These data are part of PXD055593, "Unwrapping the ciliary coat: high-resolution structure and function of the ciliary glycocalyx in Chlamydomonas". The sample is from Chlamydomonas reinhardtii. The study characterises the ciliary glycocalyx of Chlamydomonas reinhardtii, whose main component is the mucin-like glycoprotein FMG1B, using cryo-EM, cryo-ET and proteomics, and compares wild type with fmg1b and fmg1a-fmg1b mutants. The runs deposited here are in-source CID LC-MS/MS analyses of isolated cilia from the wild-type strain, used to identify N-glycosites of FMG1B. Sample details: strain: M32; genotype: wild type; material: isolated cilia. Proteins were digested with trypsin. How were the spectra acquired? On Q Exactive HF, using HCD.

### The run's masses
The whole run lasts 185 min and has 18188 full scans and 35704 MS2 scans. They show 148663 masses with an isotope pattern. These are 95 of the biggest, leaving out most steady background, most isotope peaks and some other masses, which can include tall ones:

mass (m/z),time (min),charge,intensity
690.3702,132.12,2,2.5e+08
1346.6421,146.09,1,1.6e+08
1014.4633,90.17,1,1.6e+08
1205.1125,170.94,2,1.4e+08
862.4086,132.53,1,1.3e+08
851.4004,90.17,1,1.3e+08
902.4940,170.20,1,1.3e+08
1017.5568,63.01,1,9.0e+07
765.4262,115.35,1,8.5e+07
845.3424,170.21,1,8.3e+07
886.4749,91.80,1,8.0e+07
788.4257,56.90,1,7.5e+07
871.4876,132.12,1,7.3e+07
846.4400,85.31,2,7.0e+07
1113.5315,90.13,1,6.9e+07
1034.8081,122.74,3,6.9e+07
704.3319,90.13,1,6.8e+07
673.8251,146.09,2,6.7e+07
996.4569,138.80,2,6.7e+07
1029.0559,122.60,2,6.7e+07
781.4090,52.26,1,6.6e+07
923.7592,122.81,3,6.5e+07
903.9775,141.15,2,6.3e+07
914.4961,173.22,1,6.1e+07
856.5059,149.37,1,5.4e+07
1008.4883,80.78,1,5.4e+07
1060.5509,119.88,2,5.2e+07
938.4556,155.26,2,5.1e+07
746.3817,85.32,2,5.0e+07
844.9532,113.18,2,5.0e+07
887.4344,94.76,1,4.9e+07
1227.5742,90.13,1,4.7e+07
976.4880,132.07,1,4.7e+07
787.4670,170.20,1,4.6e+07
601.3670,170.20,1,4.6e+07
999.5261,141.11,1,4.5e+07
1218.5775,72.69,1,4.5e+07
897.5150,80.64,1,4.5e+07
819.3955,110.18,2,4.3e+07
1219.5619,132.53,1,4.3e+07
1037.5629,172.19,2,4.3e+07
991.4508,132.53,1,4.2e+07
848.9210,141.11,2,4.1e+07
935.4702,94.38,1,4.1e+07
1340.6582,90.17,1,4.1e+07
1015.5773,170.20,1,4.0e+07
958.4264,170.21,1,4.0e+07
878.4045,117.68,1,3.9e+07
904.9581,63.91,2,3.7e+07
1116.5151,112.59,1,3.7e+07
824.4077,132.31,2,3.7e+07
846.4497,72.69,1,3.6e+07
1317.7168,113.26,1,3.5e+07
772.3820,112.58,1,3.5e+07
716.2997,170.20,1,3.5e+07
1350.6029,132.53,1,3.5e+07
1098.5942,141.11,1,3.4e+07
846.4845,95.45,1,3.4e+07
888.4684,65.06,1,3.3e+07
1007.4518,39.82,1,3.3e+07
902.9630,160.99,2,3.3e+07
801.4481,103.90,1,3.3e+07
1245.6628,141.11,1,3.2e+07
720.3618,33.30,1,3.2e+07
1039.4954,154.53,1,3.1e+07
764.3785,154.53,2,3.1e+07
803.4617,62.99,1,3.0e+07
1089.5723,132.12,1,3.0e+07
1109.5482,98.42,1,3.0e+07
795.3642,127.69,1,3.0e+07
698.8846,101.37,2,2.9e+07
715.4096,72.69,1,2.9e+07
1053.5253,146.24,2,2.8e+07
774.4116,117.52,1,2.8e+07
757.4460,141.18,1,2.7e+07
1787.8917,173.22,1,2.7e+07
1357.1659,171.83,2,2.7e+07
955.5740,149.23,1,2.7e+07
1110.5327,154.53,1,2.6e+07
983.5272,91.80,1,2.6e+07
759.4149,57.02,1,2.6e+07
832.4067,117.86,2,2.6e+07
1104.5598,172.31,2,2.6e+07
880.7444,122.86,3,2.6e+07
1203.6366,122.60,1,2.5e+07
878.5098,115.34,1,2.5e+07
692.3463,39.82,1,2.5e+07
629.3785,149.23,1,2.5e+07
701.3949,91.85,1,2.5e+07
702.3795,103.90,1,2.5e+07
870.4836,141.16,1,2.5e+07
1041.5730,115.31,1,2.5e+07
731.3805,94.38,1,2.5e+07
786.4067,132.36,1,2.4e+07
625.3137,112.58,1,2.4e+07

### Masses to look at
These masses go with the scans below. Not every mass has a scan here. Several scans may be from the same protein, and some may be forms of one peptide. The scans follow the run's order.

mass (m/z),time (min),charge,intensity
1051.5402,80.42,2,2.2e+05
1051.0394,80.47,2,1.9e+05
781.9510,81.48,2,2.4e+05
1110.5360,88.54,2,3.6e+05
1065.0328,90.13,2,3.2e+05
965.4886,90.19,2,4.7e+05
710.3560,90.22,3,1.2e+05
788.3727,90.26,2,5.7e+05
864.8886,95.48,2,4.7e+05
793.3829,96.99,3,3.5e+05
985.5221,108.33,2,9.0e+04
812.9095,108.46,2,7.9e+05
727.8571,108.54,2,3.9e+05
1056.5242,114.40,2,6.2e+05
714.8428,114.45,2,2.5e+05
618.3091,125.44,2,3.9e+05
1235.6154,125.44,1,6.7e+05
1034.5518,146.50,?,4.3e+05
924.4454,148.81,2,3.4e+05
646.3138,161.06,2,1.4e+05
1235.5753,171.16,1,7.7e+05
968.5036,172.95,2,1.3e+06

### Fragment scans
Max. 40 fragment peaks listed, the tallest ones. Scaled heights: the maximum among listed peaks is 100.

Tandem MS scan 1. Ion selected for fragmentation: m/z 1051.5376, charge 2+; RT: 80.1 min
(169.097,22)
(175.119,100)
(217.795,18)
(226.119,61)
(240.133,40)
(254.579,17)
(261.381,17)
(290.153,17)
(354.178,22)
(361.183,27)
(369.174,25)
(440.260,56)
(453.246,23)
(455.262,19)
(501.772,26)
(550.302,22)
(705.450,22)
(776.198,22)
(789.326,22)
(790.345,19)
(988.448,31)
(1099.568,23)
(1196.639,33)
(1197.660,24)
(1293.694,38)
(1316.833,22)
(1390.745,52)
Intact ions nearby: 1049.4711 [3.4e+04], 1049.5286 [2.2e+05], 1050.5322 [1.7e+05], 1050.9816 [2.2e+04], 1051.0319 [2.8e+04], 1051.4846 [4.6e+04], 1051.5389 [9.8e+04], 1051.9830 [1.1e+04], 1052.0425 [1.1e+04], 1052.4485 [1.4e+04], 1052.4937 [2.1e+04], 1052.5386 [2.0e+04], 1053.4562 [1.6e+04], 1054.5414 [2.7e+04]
Peak labels: 175.119 y1, 440.260 y4, 550.302 y11^2, 1196.639 y12, 1293.694 y13, 1390.745 y14, 240.133 b3, 169.097 int(AP), 369.174 int(PAAE)
Top candidate: AAPAAEEAPPPPPPPAAEPPAR via the M+1 peak
P(correct): 90%
Protein: TRAF3-interacting protein 1 (CHLRE_11g467739v5, A8JBY2)

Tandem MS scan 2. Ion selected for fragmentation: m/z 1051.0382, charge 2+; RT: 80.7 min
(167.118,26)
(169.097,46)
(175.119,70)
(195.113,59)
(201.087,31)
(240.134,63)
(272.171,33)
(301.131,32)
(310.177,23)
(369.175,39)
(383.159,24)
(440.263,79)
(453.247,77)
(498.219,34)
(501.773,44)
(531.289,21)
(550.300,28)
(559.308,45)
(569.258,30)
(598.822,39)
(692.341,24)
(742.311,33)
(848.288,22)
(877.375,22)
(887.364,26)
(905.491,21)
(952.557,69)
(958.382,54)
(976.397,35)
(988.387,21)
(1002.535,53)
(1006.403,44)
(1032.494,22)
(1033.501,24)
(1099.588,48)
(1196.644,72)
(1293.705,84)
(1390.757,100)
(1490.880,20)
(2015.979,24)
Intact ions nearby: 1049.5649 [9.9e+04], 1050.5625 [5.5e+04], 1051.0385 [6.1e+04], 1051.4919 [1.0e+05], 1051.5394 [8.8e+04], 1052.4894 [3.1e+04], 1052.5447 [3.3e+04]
Peak labels: 175.119 y1, 440.263 y4, 905.491 y9, 1002.535 y10, 1099.588 y11, 550.300 y11^2, 1196.644 y12, 598.822 y12^2, 1293.705 y13, 1390.757 y14, 240.134 b3, 369.175 int(PAAE), 498.219 int(PAAEE), 531.289 int(PPPPAA), 569.258 int(PAAEEA)
Top candidate: AAPAAEEAPPPPPPPAAEPPAR
P(correct): 90%
Protein: TRAF3-interacting protein 1 (CHLRE_11g467739v5, A8JBY2)

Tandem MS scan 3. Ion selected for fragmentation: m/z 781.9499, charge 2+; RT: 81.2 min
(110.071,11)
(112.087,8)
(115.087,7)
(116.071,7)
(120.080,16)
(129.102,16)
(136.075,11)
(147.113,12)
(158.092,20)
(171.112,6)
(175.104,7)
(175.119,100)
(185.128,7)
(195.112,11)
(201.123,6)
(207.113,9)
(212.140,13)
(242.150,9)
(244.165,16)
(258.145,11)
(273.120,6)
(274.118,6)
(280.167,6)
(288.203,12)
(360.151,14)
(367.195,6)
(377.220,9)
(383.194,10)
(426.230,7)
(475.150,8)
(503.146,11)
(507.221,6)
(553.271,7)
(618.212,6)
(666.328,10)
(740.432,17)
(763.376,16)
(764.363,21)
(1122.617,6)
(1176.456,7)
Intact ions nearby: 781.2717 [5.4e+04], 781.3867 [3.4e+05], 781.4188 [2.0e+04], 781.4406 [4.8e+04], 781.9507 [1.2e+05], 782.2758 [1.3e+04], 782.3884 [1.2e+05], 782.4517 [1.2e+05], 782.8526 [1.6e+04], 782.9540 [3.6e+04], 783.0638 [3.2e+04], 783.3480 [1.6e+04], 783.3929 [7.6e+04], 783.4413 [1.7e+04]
Peak labels: 147.113 y1, 244.165 y2, 740.432 y7, 1122.617 y11, 129.102 y1-H2O, 426.230 y4-NH3
Top candidate: KALQPGLDPSLQAPK
P(correct): 80%
Protein: EFHB C-terminal EF-hand domain-containing protein (CHLRE_18g749947v5, A0A2K3CNK8), if the peptide is right

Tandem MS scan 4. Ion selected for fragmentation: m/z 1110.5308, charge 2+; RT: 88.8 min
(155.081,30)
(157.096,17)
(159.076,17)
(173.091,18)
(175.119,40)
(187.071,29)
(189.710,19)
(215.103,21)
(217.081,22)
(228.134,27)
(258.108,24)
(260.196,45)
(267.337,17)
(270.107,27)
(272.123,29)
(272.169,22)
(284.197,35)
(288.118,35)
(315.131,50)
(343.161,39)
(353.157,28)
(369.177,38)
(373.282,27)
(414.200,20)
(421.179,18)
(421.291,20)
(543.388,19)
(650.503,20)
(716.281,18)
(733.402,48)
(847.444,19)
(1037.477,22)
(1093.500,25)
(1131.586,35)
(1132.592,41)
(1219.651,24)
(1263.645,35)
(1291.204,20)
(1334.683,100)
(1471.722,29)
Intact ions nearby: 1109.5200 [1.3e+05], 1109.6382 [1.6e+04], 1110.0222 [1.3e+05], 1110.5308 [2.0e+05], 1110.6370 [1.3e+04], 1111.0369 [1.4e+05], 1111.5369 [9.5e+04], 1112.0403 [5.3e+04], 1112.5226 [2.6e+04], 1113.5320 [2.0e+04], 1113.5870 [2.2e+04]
Peak labels: 260.196 y2, 373.282 y3, 543.388 y5, 1219.651 y12, 1334.683 y13, 228.134 b3, 343.161 b4, 414.200 b5, 270.107 int(DAT-H2O), 272.123 int(GVD), 284.197 int(GII), 288.118 int(DAT)
Top candidate: AGVDATADNADTSDQGSTGIILK
P(correct): 90%
Protein: TRAF3-interacting protein 1 (CHLRE_11g467739v5, A8JBY2)

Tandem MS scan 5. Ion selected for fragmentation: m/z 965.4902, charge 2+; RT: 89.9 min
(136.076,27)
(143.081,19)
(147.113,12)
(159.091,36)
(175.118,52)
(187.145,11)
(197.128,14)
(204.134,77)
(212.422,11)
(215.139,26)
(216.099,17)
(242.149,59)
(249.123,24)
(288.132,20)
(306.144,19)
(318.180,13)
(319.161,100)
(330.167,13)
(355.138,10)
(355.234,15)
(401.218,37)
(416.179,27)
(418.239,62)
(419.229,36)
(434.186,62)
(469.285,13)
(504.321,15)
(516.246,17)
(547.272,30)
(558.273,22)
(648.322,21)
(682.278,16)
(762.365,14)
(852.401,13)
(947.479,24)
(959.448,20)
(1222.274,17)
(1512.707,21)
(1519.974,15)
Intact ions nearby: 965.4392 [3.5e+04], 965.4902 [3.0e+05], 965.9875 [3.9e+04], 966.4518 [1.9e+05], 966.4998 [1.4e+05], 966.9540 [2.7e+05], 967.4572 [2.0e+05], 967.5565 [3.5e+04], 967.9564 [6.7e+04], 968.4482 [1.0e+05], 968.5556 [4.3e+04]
Peak labels: 175.118 y1, 418.239 y4, 959.448 y9, 558.273 y10^2, 143.081 b2, 242.149 b3, 355.234 b4, 401.218 y4-NH3
Top candidate: AAVIFPTDRPAEEDAATR
P(correct): 90%
Protein: EFHB C-terminal EF-hand domain-containing protein (CHLRE_18g749947v5, A0A2K3CNK8)

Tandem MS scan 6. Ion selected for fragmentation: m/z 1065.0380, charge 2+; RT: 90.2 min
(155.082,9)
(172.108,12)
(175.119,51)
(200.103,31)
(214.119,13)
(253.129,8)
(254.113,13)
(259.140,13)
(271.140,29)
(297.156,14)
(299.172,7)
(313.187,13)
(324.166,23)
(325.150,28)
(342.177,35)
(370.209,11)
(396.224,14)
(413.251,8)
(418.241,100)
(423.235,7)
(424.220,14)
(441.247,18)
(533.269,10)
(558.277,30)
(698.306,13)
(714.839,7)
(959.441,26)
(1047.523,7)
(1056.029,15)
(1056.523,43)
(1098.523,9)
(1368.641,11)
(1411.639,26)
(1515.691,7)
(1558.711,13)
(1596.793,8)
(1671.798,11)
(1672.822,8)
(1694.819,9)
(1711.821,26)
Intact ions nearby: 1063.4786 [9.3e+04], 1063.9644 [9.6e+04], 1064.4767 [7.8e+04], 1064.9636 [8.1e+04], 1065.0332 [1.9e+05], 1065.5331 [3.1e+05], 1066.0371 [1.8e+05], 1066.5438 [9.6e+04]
Compared with scan 5, the neutral mass is about 199.10 Da heavier. The peaks in common include that scan's y1, y4, y9 and y10^2. Moved by the same mass: that scan's b2 to 342.177 (b4 here), b3 to 441.247 (b5 here).
Peak labels: 175.119 y1, 418.241 y4, 533.269 y5, 959.441 y9, 558.277 y10^2, 714.839 y13^2, 200.103 b2, 271.140 b3, 342.177 b4, 441.247 b5, 1596.793 b15, 1711.821 b16, 259.140 y2-NH3, 1098.523 y10-NH3, 1411.639 y13-NH3, 1558.711 y14-NH3, 1671.798 y15-NH3, 253.129 b3-H2O, 254.113 b3-NH3, 324.166 b4-H2O, 325.150 b4-NH3, 423.235 b5-H2O, 424.220 b5-NH3, 172.108 a2, 413.251 a5, 1056.029 precursor-H2O^2, 1056.523 precursor-NH3^2, 214.119 int(AAA), 313.187 int(AAAV)
Top candidate: QAAAVIFPTDRPAEEDAATR
P(correct): 99%
Protein: EFHB C-terminal EF-hand domain-containing protein (CHLRE_18g749947v5, A0A2K3CNK8)

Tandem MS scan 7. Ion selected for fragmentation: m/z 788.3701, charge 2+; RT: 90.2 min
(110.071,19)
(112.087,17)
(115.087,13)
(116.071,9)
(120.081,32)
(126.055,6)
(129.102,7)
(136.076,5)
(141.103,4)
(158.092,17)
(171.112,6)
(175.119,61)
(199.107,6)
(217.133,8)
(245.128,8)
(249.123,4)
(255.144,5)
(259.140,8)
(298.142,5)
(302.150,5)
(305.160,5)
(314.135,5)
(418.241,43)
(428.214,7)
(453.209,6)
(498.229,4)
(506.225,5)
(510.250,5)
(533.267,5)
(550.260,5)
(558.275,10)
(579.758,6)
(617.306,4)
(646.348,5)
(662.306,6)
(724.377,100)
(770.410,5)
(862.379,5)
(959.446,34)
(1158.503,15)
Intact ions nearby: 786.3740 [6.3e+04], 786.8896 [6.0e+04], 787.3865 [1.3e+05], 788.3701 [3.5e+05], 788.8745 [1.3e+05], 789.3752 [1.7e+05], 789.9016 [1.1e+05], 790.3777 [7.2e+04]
Relative to scan 5, this peptide measures about 354.24 Da lighter. The peaks in common include scan 5's y1, y4, y9 and y10^2.
Peak labels: 175.119 y1, 418.241 y4, 533.267 y5, 662.306 y6, 959.446 y9, 558.275 y10^2, 245.128 b2, 617.306 b5, 1158.503 b10, 579.758 b10^2, 158.092 y1-NH3, 259.140 y2-NH3, 217.133 a2, 171.112 int(PT-CO), 199.107 int(PT), 298.142 int(PAE), 314.135 int(PTD), 112.087 immonium R-NH3, 120.081 immonium F
Top candidate: FPTDRPAEEDAATR
P(correct): 99%
Protein: EFHB C-terminal EF-hand domain-containing protein (CHLRE_18g749947v5, A0A2K3CNK8)

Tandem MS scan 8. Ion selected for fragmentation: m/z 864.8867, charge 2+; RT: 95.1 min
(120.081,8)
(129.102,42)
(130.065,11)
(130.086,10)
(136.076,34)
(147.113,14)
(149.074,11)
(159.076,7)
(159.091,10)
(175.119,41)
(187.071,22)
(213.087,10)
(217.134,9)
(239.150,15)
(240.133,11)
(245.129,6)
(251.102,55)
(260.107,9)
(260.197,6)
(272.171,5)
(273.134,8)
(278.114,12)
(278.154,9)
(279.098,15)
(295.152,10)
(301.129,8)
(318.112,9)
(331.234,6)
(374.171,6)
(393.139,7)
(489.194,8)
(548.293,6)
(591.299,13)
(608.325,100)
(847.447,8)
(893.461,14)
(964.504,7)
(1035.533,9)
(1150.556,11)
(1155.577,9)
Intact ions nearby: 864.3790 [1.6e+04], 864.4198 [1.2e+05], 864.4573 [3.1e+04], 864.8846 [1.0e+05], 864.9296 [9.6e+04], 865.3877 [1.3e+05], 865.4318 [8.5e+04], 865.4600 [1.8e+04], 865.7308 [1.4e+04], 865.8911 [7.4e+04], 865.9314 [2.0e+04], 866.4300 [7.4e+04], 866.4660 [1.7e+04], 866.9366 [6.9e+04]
Peak labels: 175.119 y1, 608.325 y5, 893.461 y8, 964.504 y9, 1035.533 y10, 1150.556 y11, 279.098 b2, 393.139 b3, 295.152 y2-NH3, 591.299 y5-NH3, 251.102 a2, 159.076 int(DA-CO), 187.071 int(DA), 213.087 int(DP), 273.134 int(NW-CO), 278.114 int(YN), 301.129 int(NW), 136.076 immonium Y, 159.091 immonium W
Top candidate: DYNWDAAGIDPAQHR
P(correct): 99%
Protein: EFHB C-terminal EF-hand domain-containing protein (CHLRE_18g749947v5, A0A2K3CNK8)

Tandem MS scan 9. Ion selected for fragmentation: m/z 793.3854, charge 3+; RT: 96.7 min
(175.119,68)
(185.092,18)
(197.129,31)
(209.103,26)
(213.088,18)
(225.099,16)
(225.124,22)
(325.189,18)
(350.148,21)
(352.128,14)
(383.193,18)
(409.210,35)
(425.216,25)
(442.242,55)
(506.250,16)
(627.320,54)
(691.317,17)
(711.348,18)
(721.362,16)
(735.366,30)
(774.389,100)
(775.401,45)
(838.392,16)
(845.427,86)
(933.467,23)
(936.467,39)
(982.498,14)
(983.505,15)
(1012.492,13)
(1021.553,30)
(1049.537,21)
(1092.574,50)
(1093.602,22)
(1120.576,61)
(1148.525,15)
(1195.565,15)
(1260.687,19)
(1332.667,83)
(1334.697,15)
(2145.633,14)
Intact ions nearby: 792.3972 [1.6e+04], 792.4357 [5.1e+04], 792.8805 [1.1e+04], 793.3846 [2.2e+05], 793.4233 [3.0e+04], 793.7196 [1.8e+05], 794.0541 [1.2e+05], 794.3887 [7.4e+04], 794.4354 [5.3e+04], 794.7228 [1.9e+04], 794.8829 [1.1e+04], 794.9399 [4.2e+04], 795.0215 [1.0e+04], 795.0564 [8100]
Peak labels: 175.119 y1, 691.317 y6, 838.392 y7, 225.124 b2, 383.193 b4, 711.348 b7, 936.467 b9, 1049.537 b10, 1120.576 b11, 1332.667 b13, 735.366 b14^2, 442.242 y4-CH4SO, 627.320 y6-CH4SO, 774.389 y7-CH4SO, 845.427 y8-CH4SO, 197.129 a2, 1021.553 a10, 350.148 int(PDH)
Top candidate: [-17.0265]-QLGTGDRPQLAPDHAFGQPSM[+15.9949]R
P(correct): 99%
Protein: EFHB C-terminal EF-hand domain-containing protein (CHLRE_18g749947v5, A0A2K3CNK8)

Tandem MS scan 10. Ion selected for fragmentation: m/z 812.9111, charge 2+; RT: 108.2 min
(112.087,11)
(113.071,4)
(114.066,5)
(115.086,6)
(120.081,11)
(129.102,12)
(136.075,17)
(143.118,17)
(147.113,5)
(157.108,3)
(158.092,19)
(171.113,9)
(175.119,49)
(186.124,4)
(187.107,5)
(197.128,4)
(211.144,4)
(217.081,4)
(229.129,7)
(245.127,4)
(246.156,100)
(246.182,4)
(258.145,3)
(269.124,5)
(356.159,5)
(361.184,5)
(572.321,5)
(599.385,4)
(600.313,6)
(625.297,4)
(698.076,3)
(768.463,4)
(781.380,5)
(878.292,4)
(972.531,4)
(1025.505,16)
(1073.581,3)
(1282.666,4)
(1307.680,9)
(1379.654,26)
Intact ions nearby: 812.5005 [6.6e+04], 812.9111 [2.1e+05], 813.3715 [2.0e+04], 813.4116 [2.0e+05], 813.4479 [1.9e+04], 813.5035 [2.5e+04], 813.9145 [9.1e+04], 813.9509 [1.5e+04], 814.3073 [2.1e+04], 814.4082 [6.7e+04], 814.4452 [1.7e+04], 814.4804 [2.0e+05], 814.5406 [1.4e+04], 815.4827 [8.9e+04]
Peak labels: 175.119 y1, 246.156 y2, 361.184 y3, 625.297 y5, 781.380 y7, 1025.505 y9, 171.113 b2, 600.313 b6, 1379.654 b13, 157.108 y1-H2O, 158.092 y1-NH3, 229.129 y2-NH3, 143.118 a2, 217.081 int(SE), 245.127 int(PF), 258.145 int(LGS), 112.087 immonium R-NH3, 120.081 immonium F, 136.075 immonium Y
Top candidate: GLGSERPFGVTYDAR
P(correct): 99%
Protein: EFHB C-terminal EF-hand domain-containing protein (CHLRE_18g749947v5, A0A2K3CNK8)

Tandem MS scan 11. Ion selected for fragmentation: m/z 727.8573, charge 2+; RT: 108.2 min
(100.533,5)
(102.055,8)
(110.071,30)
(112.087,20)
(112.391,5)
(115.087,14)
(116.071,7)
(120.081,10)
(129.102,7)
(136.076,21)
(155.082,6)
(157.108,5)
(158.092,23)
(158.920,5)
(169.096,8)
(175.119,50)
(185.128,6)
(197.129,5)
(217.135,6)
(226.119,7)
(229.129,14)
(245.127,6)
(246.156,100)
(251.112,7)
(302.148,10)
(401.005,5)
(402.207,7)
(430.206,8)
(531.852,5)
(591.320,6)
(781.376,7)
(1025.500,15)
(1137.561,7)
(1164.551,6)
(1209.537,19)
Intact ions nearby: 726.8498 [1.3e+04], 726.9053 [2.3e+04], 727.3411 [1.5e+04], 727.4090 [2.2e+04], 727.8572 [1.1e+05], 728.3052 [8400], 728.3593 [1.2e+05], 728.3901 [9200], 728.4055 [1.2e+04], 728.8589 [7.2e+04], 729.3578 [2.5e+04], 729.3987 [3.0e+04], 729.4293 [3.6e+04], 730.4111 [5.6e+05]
Relative to scan 10, this peptide measures about 170.11 Da lighter. Shared peaks include that scan's y1, y2, y7 and y9. Shifted by that mass: scan 10's b6 to 430.206 (b4 here), b13 to 1209.537 (b11 here).
Peak labels: 175.119 y1, 246.156 y2, 781.376 y7, 1025.500 y9, 430.206 b4, 1209.537 b11, 157.108 y1-H2O, 158.092 y1-NH3, 229.129 y2-NH3, 402.207 a4, 245.127 int(PF), 302.148 int(PFG), 102.055 immonium E, 112.087 immonium R-NH3, 120.081 immonium F, 136.076 immonium Y
Top candidate: GSERPFGVTYDAR
P(correct): 85%
Protein: EFHB C-terminal EF-hand domain-containing protein (CHLRE_18g749947v5, A0A2K3CNK8)

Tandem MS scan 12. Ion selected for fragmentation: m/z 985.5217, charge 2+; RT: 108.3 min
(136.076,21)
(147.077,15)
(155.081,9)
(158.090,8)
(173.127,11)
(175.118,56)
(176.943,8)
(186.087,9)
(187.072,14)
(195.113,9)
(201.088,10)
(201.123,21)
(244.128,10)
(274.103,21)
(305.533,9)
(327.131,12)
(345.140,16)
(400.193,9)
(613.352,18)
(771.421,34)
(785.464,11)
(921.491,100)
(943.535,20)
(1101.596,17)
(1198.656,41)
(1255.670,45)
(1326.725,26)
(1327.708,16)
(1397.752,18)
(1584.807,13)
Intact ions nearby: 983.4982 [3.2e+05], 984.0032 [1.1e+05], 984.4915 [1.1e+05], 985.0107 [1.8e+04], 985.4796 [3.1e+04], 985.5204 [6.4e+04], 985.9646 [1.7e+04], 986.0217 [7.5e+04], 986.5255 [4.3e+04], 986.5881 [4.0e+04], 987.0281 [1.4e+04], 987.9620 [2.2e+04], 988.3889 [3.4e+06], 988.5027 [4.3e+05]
Peak labels: 175.118 y1, 785.464 y9, 943.535 y11, 1101.596 y13, 1198.656 y14, 1255.670 y15, 1326.725 y16, 1397.752 y17, 158.090 y1-NH3, 186.087 int(AGG), 274.103 int(SGE), 345.140 int(SGEA)
Top candidate: VSISGEAAGPGTSAGGAAAGLLR
P(correct): 90%
Protein: DUF4476 domain-containing protein (CHLRE_10g424600v5, A0A2K3D9F4)

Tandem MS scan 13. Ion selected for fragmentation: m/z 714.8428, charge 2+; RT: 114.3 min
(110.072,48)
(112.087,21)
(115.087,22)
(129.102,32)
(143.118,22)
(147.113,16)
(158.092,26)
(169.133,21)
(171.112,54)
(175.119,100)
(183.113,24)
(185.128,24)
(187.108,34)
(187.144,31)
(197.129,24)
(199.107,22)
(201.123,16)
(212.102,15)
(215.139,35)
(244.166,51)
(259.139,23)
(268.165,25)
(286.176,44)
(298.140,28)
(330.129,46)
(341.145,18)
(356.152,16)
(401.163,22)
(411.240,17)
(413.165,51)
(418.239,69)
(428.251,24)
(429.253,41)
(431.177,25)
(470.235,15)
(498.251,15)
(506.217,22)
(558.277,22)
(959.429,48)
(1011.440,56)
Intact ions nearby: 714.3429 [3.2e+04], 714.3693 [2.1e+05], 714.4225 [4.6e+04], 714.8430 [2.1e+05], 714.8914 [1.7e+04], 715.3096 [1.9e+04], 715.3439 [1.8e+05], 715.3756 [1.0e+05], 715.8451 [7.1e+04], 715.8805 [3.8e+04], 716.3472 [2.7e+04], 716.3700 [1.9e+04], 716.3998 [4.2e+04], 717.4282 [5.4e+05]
Relative to scan 7, this peptide measures about 147.05 Da lighter. The peaks in common include scan 7's y1, y4, y9 and y10^2. Moved by the same mass: that scan's b10 to 1011.440 (b9 here).
Peak labels: 175.119 y1, 418.239 y4, 959.429 y9, 558.277 y10^2, 199.107 b2, 470.235 b4, 1011.440 b9, 506.217 b9^2, 158.092 y1-NH3, 259.139 y2-NH3, 171.112 a2, 298.140 int(PAE), 330.129 int(AEE), 112.087 immonium R-NH3
Top candidate: PTDRPAEEDAATR
P(correct): 85%
Protein: EFHB C-terminal EF-hand domain-containing protein (CHLRE_18g749947v5, A0A2K3CNK8)

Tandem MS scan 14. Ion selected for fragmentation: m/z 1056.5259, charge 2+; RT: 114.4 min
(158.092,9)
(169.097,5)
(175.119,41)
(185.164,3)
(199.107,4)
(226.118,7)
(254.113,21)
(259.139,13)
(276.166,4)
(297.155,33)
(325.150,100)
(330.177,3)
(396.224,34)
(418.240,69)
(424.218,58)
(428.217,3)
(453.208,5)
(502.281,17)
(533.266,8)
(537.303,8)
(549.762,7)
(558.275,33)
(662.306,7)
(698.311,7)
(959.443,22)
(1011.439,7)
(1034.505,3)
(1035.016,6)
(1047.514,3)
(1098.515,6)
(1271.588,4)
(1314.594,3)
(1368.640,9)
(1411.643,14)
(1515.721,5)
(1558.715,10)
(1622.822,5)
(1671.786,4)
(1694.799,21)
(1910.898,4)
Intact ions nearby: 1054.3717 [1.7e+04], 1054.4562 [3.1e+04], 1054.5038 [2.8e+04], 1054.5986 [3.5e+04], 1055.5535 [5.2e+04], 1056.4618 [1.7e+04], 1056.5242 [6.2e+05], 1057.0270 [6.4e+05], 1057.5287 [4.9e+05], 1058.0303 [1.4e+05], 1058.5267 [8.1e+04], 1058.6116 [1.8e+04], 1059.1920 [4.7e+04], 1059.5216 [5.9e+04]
Compared with scan 6, this peptide measures about 17.02 Da lighter. Shared peaks include scan 6's y1, y4, y5, y9 and y10^2. Moved by the same mass: scan 6's b3 to 254.113, b4 to 325.150, b5 to 424.218, b16 to 1694.799.
Peak labels: 175.119 y1, 276.166 y2, 418.240 y4, 533.266 y5, 662.306 y6, 959.443 y9, 558.275 y10^2, 254.113 b3, 325.150 b4, 424.218 b5, 537.303 b6, 1694.799 b16, 158.092 y1-NH3, 259.139 y2-NH3, 330.177 y3-NH3, 1098.515 y10-NH3, 549.762 y10-NH3^2, 1314.594 y12-NH3, 1411.643 y13-NH3, 1558.715 y14-NH3, 1671.786 y15-NH3, 226.118 a3, 297.155 a4, 396.224 a5, 1047.514 precursor-H2O^2, 169.097 int(PA), 199.107 int(PT)
Top candidate: [-17.0265]-QAAAVIFPTDRPAEEDAATR
P(correct): 99%
Protein: EFHB C-terminal EF-hand domain-containing protein (CHLRE_18g749947v5, A0A2K3CNK8)

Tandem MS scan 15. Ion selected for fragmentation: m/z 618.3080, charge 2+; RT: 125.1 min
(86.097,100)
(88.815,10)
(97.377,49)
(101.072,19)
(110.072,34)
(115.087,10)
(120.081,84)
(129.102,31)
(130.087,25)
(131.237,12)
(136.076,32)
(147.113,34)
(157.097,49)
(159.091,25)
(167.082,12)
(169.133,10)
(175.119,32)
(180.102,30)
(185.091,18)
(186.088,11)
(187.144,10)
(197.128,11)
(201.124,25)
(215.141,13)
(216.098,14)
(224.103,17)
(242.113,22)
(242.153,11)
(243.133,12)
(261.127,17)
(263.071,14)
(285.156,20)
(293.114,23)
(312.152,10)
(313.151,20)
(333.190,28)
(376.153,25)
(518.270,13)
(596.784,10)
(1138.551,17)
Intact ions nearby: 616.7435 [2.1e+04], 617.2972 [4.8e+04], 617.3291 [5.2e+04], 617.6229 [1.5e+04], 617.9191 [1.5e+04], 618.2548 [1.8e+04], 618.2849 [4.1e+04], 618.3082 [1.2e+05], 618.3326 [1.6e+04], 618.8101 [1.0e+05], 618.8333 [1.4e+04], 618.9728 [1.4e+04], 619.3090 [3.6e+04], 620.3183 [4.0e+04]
Peak labels: 147.113 y1, 333.190 y2, 518.270 y4, 1138.551 y10, 185.091 b2, 242.113 b3, 313.151 b4, 129.102 y1-H2O, 130.087 y1-NH3, 167.082 b2-H2O, 224.103 b3-H2O, 157.097 a2, 285.156 a4, 186.088 int(GQ), 216.098 int(SGA), 293.114 int(YE), 86.097 immonium L/I, 101.072 immonium Q, 136.076 immonium Y, 159.091 immonium W
Top candidate: PSGAIYEGQWK
P(correct): 99%
Protein: Central apparatus associated protein C1a-18 (CHLRE_17g729850v5, Q45QX6)

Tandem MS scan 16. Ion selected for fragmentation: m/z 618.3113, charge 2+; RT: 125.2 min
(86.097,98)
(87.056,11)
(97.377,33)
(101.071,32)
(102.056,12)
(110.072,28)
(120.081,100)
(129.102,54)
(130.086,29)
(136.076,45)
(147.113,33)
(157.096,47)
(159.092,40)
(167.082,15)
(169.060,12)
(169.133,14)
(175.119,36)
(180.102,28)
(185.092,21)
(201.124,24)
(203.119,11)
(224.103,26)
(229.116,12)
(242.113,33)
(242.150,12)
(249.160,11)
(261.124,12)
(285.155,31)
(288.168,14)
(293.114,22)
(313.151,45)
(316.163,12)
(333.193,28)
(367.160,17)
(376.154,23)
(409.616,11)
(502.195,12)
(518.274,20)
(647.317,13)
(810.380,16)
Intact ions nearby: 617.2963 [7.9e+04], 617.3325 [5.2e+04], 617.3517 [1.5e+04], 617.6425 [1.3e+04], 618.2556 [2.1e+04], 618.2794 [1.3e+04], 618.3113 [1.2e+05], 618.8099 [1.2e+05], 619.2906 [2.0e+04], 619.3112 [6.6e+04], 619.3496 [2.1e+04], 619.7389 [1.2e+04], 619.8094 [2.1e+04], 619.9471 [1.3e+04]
The same precursor as scan 15 and at about the same time. Shared peaks include scan 15's b2, b3, b4, y1, y2 and y4.
Peak labels: 147.113 y1, 333.193 y2, 518.274 y4, 647.317 y5, 810.380 y6, 185.092 b2, 242.113 b3, 313.151 b4, 129.102 y1-H2O, 130.086 y1-NH3, 316.163 y2-NH3, 167.082 b2-H2O, 224.103 b3-H2O, 157.096 a2, 285.155 a4, 242.150 int(GAI), 293.114 int(YE), 86.097 immonium L/I, 101.071 immonium Q, 102.056 immonium E, 136.076 immonium Y, 159.092 immonium W
Top candidate: PSGAIYEGQWK
P(correct): 99%
Protein: Central apparatus associated protein C1a-18 (CHLRE_17g729850v5, Q45QX6)

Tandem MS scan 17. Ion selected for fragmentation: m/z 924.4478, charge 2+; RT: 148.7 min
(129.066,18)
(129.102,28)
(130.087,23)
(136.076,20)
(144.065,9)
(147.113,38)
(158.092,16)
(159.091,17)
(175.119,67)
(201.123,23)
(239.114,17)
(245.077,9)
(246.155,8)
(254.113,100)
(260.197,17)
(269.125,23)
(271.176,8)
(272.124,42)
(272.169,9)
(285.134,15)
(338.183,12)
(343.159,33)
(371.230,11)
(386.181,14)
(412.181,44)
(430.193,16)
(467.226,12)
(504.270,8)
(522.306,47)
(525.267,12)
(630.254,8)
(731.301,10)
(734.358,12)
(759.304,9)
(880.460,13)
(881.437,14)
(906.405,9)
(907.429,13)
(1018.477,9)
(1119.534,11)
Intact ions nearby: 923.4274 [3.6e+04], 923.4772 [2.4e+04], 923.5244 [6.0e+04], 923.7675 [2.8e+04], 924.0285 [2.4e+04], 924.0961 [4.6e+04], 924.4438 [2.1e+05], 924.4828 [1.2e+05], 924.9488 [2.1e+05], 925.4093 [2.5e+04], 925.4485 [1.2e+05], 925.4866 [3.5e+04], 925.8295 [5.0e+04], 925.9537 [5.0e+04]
Peak labels: 147.113 y1, 260.197 y2, 504.270 y4, 734.358 y6, 881.437 y7, 1018.477 y8, 1119.534 y9, 144.065 b1, 272.124 b2, 343.159 b3, 430.193 b4, 129.102 y1-H2O, 130.087 y1-NH3, 371.230 y3-H2O, 254.113 b2-H2O, 412.181 b4-H2O, 525.267 b5-H2O, 201.123 int(SL), 239.114 int(TH), 245.077 int(ED), 285.134 int(HF), 386.181 int(THF), 159.091 immonium W
Top candidate: [+42.0106]-TQASLWTHFTEDELK
P(correct): 99%
Protein: Central apparatus associated protein C1a-32 (CHLRE_09g389282v5, Q45QX5)

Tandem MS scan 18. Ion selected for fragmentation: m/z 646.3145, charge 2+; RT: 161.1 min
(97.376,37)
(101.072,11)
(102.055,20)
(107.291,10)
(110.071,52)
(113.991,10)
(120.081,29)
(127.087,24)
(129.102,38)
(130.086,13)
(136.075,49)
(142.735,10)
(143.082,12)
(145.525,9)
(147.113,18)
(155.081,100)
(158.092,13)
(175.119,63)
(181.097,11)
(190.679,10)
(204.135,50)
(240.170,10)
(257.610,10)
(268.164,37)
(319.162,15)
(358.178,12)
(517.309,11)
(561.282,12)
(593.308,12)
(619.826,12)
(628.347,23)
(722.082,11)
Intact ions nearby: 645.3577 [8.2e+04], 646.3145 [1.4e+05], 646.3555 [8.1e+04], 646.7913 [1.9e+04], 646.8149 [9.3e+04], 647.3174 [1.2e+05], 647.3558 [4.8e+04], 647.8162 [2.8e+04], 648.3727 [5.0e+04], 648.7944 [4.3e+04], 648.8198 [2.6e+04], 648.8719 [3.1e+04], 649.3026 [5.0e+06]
Peak labels: 147.113 y1, 204.135 y2, 319.162 y3, 561.282 y5, 155.081 b2, 268.164 b3, 129.102 y1-H2O, 130.086 y1-NH3, 127.087 a2, 240.170 a3, 101.072 immonium Q, 102.055 immonium E, 136.075 immonium Y
Top candidate: PGLYQGDELDGK
P(correct): 99%
Protein: TRAF3-interacting protein 1 (CHLRE_11g467739v5, A8JBY2)

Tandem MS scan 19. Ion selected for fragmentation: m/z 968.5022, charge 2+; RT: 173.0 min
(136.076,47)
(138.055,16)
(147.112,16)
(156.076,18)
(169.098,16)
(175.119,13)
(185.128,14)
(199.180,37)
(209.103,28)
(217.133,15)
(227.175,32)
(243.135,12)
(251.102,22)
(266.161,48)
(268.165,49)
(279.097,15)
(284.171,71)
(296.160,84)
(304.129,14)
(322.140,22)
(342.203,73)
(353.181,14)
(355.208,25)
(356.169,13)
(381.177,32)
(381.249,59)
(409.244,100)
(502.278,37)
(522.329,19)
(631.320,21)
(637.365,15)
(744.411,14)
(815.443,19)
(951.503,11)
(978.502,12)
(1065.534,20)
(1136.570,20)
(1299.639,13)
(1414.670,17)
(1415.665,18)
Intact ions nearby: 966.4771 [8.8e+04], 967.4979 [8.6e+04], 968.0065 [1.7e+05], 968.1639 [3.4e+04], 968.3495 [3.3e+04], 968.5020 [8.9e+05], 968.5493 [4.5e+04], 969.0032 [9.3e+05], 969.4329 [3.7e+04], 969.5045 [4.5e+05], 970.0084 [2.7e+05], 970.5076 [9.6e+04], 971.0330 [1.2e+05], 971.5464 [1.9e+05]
Peak labels: 147.112 y1, 284.171 y2, 355.208 y3, 502.278 y4, 631.320 y5, 744.411 y6, 815.443 y7, 978.502 y8, 1065.534 y9, 1136.570 y10, 1299.639 y11, 1414.670 y12, 296.160 b3, 409.244 b4, 522.329 b5, 637.365 b6, 266.161 y2-H2O, 268.165 a3, 381.249 a4, 185.128 int(AI), 199.180 int(IL-CO), 209.103 int(AH), 227.175 int(IL), 243.135 int(LE), 251.102 int(SY), 279.097 int(DY), 304.129 int(YAS-H2O), 322.140 int(YAS), 342.203 int(LLD), 356.169 int(FAH), 136.076 immonium Y, 1415.665 y12 M+1
Top candidate: [-17.0265]-QAILLDYASYALEFAHK
P(correct): 99%
Protein: Central apparatus associated protein C1a-32 (CHLRE_09g389282v5, Q45QX5)

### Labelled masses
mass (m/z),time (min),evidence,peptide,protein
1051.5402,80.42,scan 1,AAPAAEEAPPPPPPPAAEPPAR via the M+1 peak,TRAF3-interacting protein 1 (A8JBY2)
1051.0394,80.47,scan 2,AAPAAEEAPPPPPPPAAEPPAR,TRAF3-interacting protein 1 (A8JBY2)
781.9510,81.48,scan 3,KALQPGLDPSLQAPK (uncertain),"EFHB C-terminal EF-hand domain-containing protein (A0A2K3CNK8), if the peptide is right"
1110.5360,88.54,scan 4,AGVDATADNADTSDQGSTGIILK,TRAF3-interacting protein 1 (A8JBY2)
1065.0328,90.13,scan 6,QAAAVIFPTDRPAEEDAATR,EFHB C-terminal EF-hand domain-containing protein (A0A2K3CNK8)
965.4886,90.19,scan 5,AAVIFPTDRPAEEDAATR,EFHB C-terminal EF-hand domain-containing protein (A0A2K3CNK8)
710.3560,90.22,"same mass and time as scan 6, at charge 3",QAAAVIFPTDRPAEEDAATR,EFHB C-terminal EF-hand domain-containing protein (A0A2K3CNK8)
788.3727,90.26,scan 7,FPTDRPAEEDAATR,EFHB C-terminal EF-hand domain-containing protein (A0A2K3CNK8)
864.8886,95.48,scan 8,DYNWDAAGIDPAQHR,EFHB C-terminal EF-hand domain-containing protein (A0A2K3CNK8)
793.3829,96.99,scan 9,[-17.0265]-QLGTGDRPQLAPDHAFGQPSM[+15.9949]R,EFHB C-terminal EF-hand domain-containing protein (A0A2K3CNK8)
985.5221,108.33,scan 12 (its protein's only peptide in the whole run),VSISGEAAGPGTSAGGAAAGLLR,DUF4476 domain-containing protein (A0A2K3D9F4) (rests on one peptide)
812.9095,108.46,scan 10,GLGSERPFGVTYDAR,EFHB C-terminal EF-hand domain-containing protein (A0A2K3CNK8)
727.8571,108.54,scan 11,GSERPFGVTYDAR,EFHB C-terminal EF-hand domain-containing protein (A0A2K3CNK8)
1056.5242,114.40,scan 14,[-17.0265]-QAAAVIFPTDRPAEEDAATR,EFHB C-terminal EF-hand domain-containing protein (A0A2K3CNK8)
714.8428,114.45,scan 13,PTDRPAEEDAATR,EFHB C-terminal EF-hand domain-containing protein (A0A2K3CNK8)
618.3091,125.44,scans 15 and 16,PSGAIYEGQWK,Central apparatus associated protein C1a-18 (Q45QX6)
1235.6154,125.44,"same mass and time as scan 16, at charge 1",PSGAIYEGQWK,Central apparatus associated protein C1a-18 (Q45QX6)
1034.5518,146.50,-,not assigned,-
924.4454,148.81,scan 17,[+42.0106]-TQASLWTHFTEDELK,Central apparatus associated protein C1a-32 (Q45QX5)
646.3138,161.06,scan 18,PGLYQGDELDGK,TRAF3-interacting protein 1 (A8JBY2)
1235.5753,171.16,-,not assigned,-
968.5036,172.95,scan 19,[-17.0265]-QAILLDYASYALEFAHK,Central apparatus associated protein C1a-32 (Q45QX5)

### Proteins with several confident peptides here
- Scans 1, 2, 4 and 18: 3 peptides of TRAF3-interacting protein 1 (CHLRE_11g467739v5, A8JBY2). These scans cover residues 52-63, 219-240 and 362-384 of its 510 residues.
- Scans 5, 6, 7, 8, 9, 10, 11, 13 and 14: 8 peptides of EFHB C-terminal EF-hand domain-containing protein (CHLRE_18g749947v5, A0A2K3CNK8). These scans cover residues 123-137, 144-163, 182-196 and 247-268 of its 442 residues. Scan 3 may belong here too.
- Scans 17 and 19: 2 peptides of Central apparatus associated protein C1a-32 (CHLRE_09g389282v5, Q45QX5). These scans cover residues 2-16 and 47-63 of its 286 residues.